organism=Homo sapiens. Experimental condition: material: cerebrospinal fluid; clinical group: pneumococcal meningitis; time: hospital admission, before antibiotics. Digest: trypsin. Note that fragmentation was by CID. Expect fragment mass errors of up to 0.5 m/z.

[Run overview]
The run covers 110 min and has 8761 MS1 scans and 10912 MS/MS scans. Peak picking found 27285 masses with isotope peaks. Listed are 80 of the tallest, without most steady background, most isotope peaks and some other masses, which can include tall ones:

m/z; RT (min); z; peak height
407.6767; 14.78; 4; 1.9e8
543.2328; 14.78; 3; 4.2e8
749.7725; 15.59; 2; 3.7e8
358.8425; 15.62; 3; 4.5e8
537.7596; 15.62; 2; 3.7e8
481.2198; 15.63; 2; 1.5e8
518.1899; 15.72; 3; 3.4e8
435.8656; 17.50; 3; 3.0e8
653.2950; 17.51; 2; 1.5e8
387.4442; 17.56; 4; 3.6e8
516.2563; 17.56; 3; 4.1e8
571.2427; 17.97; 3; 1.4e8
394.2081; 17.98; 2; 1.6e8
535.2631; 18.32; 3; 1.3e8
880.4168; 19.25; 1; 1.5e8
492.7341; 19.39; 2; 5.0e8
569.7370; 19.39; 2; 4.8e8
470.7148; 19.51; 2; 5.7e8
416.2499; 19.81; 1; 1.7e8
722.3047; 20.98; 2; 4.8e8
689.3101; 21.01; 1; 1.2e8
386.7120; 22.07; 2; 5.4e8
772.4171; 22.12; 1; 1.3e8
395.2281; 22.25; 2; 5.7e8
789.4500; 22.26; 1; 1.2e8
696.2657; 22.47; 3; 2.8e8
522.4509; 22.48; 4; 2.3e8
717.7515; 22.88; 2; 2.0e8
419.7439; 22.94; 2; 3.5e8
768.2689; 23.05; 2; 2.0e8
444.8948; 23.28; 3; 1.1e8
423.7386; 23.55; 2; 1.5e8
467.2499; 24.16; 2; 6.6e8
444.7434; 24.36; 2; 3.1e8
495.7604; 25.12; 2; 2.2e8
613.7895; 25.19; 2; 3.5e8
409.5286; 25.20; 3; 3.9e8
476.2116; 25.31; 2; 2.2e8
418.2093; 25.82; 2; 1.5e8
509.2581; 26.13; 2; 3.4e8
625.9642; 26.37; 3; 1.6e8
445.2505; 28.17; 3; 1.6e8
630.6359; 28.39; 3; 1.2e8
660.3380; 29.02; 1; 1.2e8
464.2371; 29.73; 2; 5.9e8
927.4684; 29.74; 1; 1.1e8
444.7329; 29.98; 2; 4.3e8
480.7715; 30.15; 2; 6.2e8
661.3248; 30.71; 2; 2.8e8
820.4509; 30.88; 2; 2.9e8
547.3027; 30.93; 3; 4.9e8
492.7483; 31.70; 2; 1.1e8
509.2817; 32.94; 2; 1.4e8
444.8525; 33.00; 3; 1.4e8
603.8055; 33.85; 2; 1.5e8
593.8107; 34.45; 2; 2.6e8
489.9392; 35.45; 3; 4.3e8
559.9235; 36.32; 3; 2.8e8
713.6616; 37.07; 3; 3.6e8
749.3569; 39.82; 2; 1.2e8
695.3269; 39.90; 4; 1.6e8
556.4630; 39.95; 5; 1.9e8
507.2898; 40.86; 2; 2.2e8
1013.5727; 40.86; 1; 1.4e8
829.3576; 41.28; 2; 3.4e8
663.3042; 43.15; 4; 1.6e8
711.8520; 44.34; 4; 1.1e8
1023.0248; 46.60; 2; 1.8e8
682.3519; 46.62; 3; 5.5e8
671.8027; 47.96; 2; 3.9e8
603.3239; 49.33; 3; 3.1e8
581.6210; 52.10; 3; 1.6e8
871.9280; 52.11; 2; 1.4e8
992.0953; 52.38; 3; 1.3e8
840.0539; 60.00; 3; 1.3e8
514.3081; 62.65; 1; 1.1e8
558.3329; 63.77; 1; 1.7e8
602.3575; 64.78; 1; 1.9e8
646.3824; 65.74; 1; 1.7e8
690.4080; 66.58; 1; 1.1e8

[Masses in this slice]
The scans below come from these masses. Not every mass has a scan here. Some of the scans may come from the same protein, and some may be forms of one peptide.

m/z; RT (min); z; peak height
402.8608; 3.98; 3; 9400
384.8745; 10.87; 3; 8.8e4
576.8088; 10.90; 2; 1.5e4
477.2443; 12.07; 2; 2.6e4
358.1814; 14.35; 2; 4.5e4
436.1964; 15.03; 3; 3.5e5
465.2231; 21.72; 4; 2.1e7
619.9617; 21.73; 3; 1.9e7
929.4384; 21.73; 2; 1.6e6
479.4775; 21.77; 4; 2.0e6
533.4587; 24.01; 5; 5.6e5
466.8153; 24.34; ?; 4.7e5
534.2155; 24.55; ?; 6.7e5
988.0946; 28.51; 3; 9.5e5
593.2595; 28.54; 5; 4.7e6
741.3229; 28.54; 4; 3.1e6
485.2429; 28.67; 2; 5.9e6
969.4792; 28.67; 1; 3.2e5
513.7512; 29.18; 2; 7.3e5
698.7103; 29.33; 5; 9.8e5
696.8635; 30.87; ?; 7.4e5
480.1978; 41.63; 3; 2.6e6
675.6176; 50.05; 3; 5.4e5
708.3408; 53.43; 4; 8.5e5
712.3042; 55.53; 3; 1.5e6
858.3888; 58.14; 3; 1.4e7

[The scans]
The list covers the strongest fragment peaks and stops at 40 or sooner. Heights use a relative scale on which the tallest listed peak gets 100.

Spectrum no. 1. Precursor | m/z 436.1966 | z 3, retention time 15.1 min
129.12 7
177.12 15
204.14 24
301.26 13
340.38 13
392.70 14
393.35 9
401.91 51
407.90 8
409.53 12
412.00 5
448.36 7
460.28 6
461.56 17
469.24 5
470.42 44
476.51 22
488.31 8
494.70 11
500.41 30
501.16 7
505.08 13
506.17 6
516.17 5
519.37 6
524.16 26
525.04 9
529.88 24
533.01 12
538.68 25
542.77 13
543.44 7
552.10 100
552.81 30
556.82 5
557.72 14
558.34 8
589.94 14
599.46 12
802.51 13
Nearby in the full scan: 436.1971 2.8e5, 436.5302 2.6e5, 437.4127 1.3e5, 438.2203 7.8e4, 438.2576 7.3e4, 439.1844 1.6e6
Shortlist:
1. (cam)-FYHPEKEDGK, 0.60
2. FYH(cam)PEKEDGK, 0.05
Peak labels (best match):
  204.14 y(2)
  448.36 y(4)
  802.51 y(7)
  401.91 y(7)^2
  470.42 y(8)^2
  505.08 b(3)
  494.70 b(7)^2
  129.12 y(1)-H2O
  392.70 y(7)-H2O^2
  177.12 a(1)
  552.10 y(9)^2 or b(8)^2

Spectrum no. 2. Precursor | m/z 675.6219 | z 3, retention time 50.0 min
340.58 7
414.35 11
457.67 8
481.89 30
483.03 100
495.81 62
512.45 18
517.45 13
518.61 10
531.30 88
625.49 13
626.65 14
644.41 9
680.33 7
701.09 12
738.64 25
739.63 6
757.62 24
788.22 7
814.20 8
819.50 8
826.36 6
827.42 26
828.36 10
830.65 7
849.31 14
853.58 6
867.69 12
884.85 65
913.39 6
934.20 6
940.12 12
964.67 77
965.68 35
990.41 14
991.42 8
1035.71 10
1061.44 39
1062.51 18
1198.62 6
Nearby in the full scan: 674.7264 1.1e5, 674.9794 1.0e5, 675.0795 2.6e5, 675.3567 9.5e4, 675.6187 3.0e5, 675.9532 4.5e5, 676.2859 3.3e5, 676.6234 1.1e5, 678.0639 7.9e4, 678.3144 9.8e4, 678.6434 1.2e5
Shortlist: unknown

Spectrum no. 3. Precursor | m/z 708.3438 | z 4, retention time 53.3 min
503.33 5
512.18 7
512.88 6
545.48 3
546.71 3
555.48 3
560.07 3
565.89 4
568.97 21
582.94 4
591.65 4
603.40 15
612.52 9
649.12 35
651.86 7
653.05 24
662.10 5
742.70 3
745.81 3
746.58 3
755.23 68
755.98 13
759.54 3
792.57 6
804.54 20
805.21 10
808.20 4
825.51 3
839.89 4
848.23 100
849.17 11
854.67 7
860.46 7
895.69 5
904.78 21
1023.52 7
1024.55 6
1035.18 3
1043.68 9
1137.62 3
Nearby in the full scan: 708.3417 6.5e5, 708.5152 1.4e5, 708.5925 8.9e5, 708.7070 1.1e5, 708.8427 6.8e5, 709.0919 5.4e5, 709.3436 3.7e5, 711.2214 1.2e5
Shortlist: no confident match

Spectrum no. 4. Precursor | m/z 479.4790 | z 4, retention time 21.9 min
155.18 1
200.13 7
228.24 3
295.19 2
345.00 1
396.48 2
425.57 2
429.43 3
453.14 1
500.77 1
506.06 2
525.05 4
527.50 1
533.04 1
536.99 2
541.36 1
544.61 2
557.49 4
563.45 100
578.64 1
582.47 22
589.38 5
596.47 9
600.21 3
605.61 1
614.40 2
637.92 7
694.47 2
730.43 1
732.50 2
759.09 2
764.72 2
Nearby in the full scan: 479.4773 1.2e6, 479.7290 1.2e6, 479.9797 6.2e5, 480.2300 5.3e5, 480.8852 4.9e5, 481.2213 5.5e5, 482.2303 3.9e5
Shortlist:
1. (cam)-AVGDKLPEC(cam)EAVC(cam)GKPK, 0.70
2. AVGD(cam)KLPEC(cam)EAVC(cam)GKPK, 0.10
3. AVGDK(cam)LPEC(cam)EAVC(cam)GKPK, 0.05
Peak labels (best match):
  429.43 y(4)
  525.05 y(9)^2
  637.92 y(11)^2
  694.47 y(12)^2
  544.61 y(14)^3
  563.45 y(15)^3
  596.47 y(16)^3
  228.24 b(2)
  614.40 b(11)^2
  200.13 a(2)

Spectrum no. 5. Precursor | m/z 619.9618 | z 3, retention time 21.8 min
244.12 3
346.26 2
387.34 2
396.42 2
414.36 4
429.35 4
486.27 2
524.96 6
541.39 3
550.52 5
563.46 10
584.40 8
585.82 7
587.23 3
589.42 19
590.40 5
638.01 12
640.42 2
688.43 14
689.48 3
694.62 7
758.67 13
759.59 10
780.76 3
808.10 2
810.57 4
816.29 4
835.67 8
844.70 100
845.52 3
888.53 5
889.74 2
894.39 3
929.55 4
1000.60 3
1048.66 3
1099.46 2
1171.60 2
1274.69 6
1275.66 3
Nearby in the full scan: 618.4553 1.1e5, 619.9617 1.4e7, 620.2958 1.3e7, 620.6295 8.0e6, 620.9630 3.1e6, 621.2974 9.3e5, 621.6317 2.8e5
Shortlist:
1. AVGDKLPEC(cam)EAVC(cam)GKPK, 0.99
Peak labels:
  244.12 y(2)
  429.35 y(4)
  589.42 y(5)
  688.43 y(6)
  888.53 y(8)
  1048.66 y(9)
  524.96 y(9)^2
  1274.69 y(11)
  638.01 y(11)^2
  694.62 y(12)^2
  758.67 y(13)^2
  844.70 y(15)^2
  563.46 y(15)^3
  584.40 b(6)
  810.57 b(8)
  1099.46 b(10)
  550.52 b(10)^2
  585.82 b(11)^2
  808.10 b(15)^2
  835.67 y(15)-H2O^2
  541.39 b(10)-H2O^2
  590.40 y(5) 13C
  689.48 y(6) 13C
  1275.66 y(11) 13C

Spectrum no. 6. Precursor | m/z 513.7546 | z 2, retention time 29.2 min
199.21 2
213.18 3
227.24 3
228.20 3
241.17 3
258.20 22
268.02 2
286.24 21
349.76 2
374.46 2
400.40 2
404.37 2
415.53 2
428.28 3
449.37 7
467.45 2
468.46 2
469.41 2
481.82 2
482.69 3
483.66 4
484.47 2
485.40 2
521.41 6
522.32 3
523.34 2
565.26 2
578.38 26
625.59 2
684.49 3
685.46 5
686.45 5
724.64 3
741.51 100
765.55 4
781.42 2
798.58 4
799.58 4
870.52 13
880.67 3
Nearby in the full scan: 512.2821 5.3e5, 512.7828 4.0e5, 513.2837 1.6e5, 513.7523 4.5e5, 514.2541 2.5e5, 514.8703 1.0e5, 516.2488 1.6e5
Shortlist:
1. (cam)-VEYGFQVK, 0.75
2. VE(cam)YGFQVK, 0.05
Peak labels (best match):
  521.41 y(4)
  578.38 y(5)
  741.51 y(6)
  870.52 y(7)
  286.24 b(2)
  449.37 b(3)
  781.42 b(6)
  258.20 a(2)
  522.32 y(4) 13C

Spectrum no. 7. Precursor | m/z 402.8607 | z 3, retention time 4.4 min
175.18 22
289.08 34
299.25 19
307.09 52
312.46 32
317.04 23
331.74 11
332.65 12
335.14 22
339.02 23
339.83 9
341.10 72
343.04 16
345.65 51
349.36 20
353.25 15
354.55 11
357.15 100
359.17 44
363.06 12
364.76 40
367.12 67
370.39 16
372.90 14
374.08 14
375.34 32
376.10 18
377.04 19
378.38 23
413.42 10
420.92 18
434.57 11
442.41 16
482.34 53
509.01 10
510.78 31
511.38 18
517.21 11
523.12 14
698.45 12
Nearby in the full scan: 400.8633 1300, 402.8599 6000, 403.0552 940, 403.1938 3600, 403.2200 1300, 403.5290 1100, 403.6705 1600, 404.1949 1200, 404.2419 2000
Shortlist:
1. DAH(cam)KSEVAHR, 0.45
2. DAHK(cam)SEVAHR, 0.20
Peak labels (best match):
  175.18 y(1)
  312.46 y(2)
  482.34 y(4)
  698.45 y(6)
  510.78 y(8)^2
  341.10 y(8)^3
  364.76 y(9)^3
  517.21 b(9)^2
  353.25 a(3)

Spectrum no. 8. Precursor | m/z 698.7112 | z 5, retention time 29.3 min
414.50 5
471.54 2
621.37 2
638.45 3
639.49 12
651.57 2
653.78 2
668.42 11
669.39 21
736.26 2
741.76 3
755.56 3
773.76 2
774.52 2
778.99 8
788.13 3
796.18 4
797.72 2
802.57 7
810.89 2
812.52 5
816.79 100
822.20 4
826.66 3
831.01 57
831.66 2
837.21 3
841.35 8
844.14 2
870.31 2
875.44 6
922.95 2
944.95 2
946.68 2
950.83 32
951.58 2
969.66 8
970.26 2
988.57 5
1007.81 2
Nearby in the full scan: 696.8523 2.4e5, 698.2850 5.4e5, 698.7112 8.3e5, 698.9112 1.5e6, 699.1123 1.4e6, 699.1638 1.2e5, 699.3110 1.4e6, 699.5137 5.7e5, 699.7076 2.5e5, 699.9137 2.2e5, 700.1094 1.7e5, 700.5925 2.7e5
Shortlist:
1. AVGDKLPEC(cam)E(cam)ADDGC(cam)PKPPEIAHGYVEHSVR, 0.10
2. AVGDKLPEC(cam)EADD(cam)GC(cam)PKPPEIAHGYVEHSVR, 0.05
3. AVGDKLPEC(cam)EAD(cam)DGC(cam)PKPPEIAHGYVEHSVR, 0.05
4. (cam)-AVGDKLPEC(cam)EADDGC(cam)PKPPEIAHGYVEHSVR, 0.05
Peak labels (best match):
  988.57 y(17)^2
  950.83 b(17)^2

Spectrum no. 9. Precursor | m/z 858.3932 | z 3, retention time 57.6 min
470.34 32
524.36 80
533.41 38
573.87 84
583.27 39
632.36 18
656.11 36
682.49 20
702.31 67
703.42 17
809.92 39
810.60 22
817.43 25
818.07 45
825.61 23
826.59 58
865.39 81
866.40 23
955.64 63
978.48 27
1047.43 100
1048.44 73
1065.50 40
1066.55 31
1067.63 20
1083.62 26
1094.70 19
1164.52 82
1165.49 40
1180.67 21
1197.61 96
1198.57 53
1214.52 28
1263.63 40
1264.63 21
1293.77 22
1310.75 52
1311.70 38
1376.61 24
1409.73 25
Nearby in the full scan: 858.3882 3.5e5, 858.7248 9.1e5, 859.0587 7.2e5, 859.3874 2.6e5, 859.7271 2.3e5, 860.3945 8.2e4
Shortlist:
1. QLNVQMNMSNVM(ox)GNTTWTTSGLK isolated at M+2, 0.25
2. QLNVQMNM(ox)SNVMGNTTWTTSGLK isolated at M+2, 0.10
3. QLNVQM(ox)NMSNVMGNTTWTTSGLK isolated at M+2, 0.05
Peak labels (best match):
  583.27 b(5) or y(11)^2

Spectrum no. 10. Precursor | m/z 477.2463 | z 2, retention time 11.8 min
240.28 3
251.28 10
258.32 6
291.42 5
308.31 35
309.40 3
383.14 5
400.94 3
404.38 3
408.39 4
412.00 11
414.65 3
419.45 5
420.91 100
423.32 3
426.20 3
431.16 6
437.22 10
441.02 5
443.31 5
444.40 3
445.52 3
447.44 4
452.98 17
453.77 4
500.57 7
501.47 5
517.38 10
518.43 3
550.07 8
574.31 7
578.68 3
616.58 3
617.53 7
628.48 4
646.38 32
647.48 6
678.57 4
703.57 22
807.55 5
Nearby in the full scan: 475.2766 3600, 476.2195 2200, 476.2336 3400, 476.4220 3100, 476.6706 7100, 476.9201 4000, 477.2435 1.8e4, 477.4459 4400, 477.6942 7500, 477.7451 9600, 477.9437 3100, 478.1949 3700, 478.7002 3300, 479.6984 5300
Shortlist:
1. LH(cam)ELQEK, 0.75
Peak labels:
  517.38 y(4)
  646.38 y(5)
  420.91 y(6)^2
  308.31 b(2)
  437.22 b(3)
  678.57 b(5)
  807.55 b(6)
  628.48 y(5)-H2O
  412.00 y(6)-H2O^2
  518.43 y(4) 13C
  647.48 y(5) 13C

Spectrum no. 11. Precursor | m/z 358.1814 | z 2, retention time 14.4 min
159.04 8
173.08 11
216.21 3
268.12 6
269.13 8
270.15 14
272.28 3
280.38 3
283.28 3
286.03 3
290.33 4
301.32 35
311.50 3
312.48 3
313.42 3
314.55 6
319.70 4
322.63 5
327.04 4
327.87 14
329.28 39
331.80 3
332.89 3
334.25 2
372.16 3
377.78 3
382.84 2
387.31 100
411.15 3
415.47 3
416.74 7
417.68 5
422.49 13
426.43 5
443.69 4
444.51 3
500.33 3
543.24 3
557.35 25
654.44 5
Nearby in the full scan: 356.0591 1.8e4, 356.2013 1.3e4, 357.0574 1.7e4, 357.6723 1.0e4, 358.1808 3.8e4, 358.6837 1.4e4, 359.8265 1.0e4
Shortlist:
1. AGLSDPR, 0.30
Peak labels:
  272.28 y(2)
  387.31 y(3)
  329.28 b(4)

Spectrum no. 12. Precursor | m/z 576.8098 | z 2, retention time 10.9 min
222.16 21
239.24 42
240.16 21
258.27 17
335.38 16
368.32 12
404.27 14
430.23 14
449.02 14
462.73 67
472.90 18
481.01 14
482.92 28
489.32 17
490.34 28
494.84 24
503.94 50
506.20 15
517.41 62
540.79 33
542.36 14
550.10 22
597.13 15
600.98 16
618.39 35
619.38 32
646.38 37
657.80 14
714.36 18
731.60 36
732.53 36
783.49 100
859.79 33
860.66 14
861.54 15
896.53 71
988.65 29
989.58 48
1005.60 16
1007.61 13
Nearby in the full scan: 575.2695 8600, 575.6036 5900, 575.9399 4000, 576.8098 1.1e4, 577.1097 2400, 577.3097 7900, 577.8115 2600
Shortlist:
1. QKLHELQEK, 0.99
Peak labels:
  404.27 y(3)
  517.41 y(4)
  646.38 y(5)
  783.49 y(6)
  896.53 y(7)
  449.02 y(7)^2
  258.27 y(2)-H2O
  1007.61 y(8)-NH3
  239.24 b(2)-H2O
  489.32 b(4)-H2O
  490.34 b(4)-NH3
  618.39 b(5)-H2O
  988.65 b(8)-H2O
  503.94 b(8)^2 or y(8)-H2O^2

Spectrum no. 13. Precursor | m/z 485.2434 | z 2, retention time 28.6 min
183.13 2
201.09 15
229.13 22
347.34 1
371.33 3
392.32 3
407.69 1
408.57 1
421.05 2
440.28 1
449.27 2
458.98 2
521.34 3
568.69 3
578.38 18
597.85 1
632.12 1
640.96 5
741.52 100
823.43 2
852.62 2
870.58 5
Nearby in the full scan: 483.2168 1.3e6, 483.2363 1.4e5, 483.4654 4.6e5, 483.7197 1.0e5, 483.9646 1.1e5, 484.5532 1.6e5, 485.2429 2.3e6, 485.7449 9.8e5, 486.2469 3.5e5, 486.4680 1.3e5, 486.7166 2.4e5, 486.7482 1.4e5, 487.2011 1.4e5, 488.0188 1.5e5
Shortlist:
1. VEYGFQVK, 0.99
Peak labels:
  521.34 y(4)
  578.38 y(5)
  741.52 y(6)
  371.33 y(6)^2
  870.58 y(7)
  229.13 b(2)
  392.32 b(3)
  449.27 b(4)
  823.43 b(7)
  201.09 a(2)

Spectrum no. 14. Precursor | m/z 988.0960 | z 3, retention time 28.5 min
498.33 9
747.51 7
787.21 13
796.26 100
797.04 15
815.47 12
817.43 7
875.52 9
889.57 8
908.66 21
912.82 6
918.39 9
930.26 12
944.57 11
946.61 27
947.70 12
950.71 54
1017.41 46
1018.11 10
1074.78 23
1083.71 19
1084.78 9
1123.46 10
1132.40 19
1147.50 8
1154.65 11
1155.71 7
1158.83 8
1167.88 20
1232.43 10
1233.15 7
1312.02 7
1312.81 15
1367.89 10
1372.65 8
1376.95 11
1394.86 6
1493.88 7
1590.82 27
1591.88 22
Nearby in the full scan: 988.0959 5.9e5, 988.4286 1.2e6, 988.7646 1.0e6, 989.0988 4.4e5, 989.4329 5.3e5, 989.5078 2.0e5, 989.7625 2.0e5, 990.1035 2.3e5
Shortlist:
1. LPEC(cam)EADDGC(cam)PKPPEIAHGYVEHSVR, 0.99
Peak labels:
  498.33 y(4)
  889.57 y(7)
  946.61 y(8)
  1083.71 y(9)
  1154.65 y(10)
  1493.88 y(13)
  747.51 y(13)^2
  1590.82 y(14)
  796.26 y(14)^2
  908.66 y(16)^2
  1017.41 y(18)^2
  1074.78 y(19)^2
  1132.40 y(20)^2
  1167.88 y(21)^2
  1232.43 y(22)^2
  1312.02 y(23)^2
  875.52 y(23)^3
  1376.95 y(24)^2
  918.39 y(24)^3
  950.71 y(25)^3
  815.47 b(7)
  1147.50 b(10)
  1372.65 b(12)
  1233.15 b(22)^2
  1394.86 b(25)^2
  787.21 y(14)-H2O^2
  1158.83 y(21)-H2O^2
  1367.89 y(24)-H2O^2
  930.26 b(8) or b(25)^3
  947.70 y(8) 13C
  1084.78 y(9) 13C
  1155.71 y(10) 13C
  1591.88 y(14) 13C

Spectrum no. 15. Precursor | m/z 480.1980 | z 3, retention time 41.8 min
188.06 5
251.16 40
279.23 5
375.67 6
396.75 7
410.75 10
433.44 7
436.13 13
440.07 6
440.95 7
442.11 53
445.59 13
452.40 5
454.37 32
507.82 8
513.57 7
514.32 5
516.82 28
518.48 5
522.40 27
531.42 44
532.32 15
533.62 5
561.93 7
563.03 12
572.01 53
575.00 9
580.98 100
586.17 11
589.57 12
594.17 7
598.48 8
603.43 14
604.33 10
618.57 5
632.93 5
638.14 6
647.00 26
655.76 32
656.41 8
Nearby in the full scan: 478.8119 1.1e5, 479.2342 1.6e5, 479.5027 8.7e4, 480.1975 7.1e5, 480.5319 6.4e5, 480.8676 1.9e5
Shortlist:
1. EMIMSDEAVEER, 0.25
2. KE(cam)ESDEEETASK, 0.10
3. KEE(cam)SDEEETASK, 0.10
4. (cam)-KEESDEEETASK, 0.10
Peak labels (best match):
  433.44 y(3)
  603.43 y(5)
  655.76 y(11)^2
  454.37 b(8)^2
  632.93 b(11)^2

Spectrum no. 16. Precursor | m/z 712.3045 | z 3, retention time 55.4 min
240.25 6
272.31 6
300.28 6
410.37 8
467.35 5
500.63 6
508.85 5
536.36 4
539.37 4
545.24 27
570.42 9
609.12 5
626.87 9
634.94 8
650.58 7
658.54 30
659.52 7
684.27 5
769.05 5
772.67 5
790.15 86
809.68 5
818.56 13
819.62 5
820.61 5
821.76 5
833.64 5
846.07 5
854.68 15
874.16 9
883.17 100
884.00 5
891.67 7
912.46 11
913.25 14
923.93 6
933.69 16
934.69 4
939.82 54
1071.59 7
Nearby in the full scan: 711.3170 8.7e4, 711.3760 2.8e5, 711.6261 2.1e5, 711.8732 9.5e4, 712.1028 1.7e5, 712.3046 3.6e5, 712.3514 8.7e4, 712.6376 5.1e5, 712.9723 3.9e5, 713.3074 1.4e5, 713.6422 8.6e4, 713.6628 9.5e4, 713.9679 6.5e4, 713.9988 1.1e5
Shortlist: unidentified

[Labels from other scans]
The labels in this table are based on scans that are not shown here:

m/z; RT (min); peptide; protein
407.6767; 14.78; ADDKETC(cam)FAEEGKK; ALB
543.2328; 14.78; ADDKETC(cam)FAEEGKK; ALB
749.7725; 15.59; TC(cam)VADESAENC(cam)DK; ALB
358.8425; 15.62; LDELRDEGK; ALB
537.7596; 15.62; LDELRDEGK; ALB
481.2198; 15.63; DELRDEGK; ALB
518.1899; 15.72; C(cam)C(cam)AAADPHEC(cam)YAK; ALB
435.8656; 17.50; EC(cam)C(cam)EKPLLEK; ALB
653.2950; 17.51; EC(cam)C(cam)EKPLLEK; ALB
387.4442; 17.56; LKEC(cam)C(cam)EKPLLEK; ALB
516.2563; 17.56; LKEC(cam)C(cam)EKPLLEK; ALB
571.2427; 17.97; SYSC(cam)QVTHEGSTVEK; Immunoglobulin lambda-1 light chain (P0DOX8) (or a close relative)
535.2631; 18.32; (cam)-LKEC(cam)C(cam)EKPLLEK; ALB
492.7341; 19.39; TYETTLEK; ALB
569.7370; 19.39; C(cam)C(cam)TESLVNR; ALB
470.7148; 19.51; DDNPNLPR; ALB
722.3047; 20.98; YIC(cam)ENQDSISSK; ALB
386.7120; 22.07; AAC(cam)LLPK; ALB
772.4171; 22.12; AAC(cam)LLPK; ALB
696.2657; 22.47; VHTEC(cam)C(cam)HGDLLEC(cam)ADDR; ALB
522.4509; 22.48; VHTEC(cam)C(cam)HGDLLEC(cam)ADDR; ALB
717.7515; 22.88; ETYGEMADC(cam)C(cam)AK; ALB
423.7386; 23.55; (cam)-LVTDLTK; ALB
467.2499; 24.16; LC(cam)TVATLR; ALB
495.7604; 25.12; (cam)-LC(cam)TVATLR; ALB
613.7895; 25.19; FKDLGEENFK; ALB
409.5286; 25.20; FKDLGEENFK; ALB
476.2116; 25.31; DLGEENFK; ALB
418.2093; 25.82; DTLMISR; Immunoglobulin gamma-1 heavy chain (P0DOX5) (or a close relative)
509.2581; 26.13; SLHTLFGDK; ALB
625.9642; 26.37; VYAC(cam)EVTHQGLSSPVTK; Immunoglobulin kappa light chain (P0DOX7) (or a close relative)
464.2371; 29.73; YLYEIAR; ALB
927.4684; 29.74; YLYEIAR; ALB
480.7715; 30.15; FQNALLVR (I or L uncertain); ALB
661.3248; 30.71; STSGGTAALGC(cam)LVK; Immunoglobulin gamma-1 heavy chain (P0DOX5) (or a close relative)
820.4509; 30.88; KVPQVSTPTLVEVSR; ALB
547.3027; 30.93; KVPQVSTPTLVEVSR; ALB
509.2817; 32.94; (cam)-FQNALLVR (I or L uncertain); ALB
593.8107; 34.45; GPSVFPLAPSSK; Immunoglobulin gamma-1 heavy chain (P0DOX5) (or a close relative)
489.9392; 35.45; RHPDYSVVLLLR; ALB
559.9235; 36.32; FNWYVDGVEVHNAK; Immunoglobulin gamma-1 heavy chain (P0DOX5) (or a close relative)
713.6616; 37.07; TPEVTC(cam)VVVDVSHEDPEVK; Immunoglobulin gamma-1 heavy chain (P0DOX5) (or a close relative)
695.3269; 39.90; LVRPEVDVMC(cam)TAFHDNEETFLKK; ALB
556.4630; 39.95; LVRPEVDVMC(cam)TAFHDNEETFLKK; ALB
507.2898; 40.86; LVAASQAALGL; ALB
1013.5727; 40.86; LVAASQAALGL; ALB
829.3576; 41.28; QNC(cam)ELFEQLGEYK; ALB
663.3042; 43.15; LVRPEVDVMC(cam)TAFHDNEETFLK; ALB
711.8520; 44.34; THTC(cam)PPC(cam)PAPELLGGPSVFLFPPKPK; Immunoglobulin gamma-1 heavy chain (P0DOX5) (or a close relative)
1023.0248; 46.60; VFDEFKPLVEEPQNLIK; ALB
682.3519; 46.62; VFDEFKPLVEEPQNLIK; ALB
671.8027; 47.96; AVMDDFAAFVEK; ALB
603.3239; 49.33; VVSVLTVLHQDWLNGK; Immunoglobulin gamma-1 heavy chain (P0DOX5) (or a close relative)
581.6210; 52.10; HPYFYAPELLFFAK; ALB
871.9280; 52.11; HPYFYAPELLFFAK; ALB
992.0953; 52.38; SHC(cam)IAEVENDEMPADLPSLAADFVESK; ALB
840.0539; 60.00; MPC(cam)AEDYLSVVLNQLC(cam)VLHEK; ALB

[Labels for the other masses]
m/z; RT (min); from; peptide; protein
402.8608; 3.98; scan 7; DAH(cam)KSEVAHR (only a guess); ALB, if the peptide is right
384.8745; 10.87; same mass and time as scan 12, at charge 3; QKLHELQEK; APOA1
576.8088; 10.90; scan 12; QKLHELQEK; APOA1
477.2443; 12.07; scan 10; LH(cam)ELQEK (uncertain); APOA1, if the peptide is right
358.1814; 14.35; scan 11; AGLSDPR (only a guess); TTN, if the peptide is right
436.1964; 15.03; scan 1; (cam)-FYHPEKEDGK (uncertain); C3, if the peptide is right
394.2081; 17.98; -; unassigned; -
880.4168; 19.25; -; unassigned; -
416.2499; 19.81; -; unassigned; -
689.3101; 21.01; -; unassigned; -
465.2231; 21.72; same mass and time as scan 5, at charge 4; AVGDKLPEC(cam)EAVC(cam)GKPK; HP (or a close relative)
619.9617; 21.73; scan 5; AVGDKLPEC(cam)EAVC(cam)GKPK; HP (or a close relative)
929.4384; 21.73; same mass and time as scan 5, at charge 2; AVGDKLPEC(cam)EAVC(cam)GKPK; HP (or a close relative)
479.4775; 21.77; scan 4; (cam)-AVGDKLPEC(cam)EAVC(cam)GKPK (uncertain); HP (or a close relative), if the peptide is right
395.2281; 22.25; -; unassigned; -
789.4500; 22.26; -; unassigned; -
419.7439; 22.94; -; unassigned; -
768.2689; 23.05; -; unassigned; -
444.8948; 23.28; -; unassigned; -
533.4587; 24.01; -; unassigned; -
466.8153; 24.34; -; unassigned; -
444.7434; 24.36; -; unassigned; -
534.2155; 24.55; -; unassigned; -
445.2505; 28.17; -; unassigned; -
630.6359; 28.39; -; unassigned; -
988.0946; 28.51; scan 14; LPEC(cam)EADDGC(cam)PKPPEIAHGYVEHSVR; HP
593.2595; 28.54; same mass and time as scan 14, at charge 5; LPEC(cam)EADDGC(cam)PKPPEIAHGYVEHSVR; HP
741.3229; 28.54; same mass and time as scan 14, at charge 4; LPEC(cam)EADDGC(cam)PKPPEIAHGYVEHSVR; HP
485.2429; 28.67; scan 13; VEYGFQVK; C4B (or a close relative)
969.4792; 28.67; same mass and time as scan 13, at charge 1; VEYGFQVK; C4B (or a close relative)
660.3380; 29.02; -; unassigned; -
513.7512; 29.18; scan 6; (cam)-VEYGFQVK (uncertain); C4B (or a close relative), if the peptide is right
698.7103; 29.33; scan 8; AVGDKLPEC(cam)E(cam)ADDGC(cam)PKPPEIAHGYVEHSVR (only a guess); HP, if the peptide is right
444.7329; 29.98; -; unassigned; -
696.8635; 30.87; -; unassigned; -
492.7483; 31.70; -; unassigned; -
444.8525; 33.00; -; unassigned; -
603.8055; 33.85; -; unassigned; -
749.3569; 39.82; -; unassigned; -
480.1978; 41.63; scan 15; EMIMSDEAVEER (only a guess); -
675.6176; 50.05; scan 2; unassigned; -
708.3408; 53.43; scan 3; unassigned; -
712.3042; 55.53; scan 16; unassigned; -
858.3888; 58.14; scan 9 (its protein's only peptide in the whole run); QLNVQMNMSNVM(ox)GNTTWTTSGLK isolated at M+2 (only a guess); BLTP1, if the peptide is right (rests on one peptide)
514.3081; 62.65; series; likely a PEG-type polymer or detergent, in a series 44.026 Da apart in neutral mass; -
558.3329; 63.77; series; likely a PEG-type polymer or detergent, in a series 44.026 Da apart in neutral mass; -
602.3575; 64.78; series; likely a PEG-type polymer or detergent, in a series 44.026 Da apart in neutral mass; -
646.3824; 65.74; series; likely a PEG-type polymer or detergent, in a series 44.026 Da apart in neutral mass; -
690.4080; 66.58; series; likely a PEG-type polymer or detergent, in a series 44.026 Da apart in neutral mass; -

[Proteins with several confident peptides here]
- Scans 5 and 14: 2 peptides of Haptoglobin (HP, P00738). These scans cover residues 83-108 and 137-153 of its 406 residues. 1 of the peptides could also come from a close relative. Scans 4 and 8 may belong here too.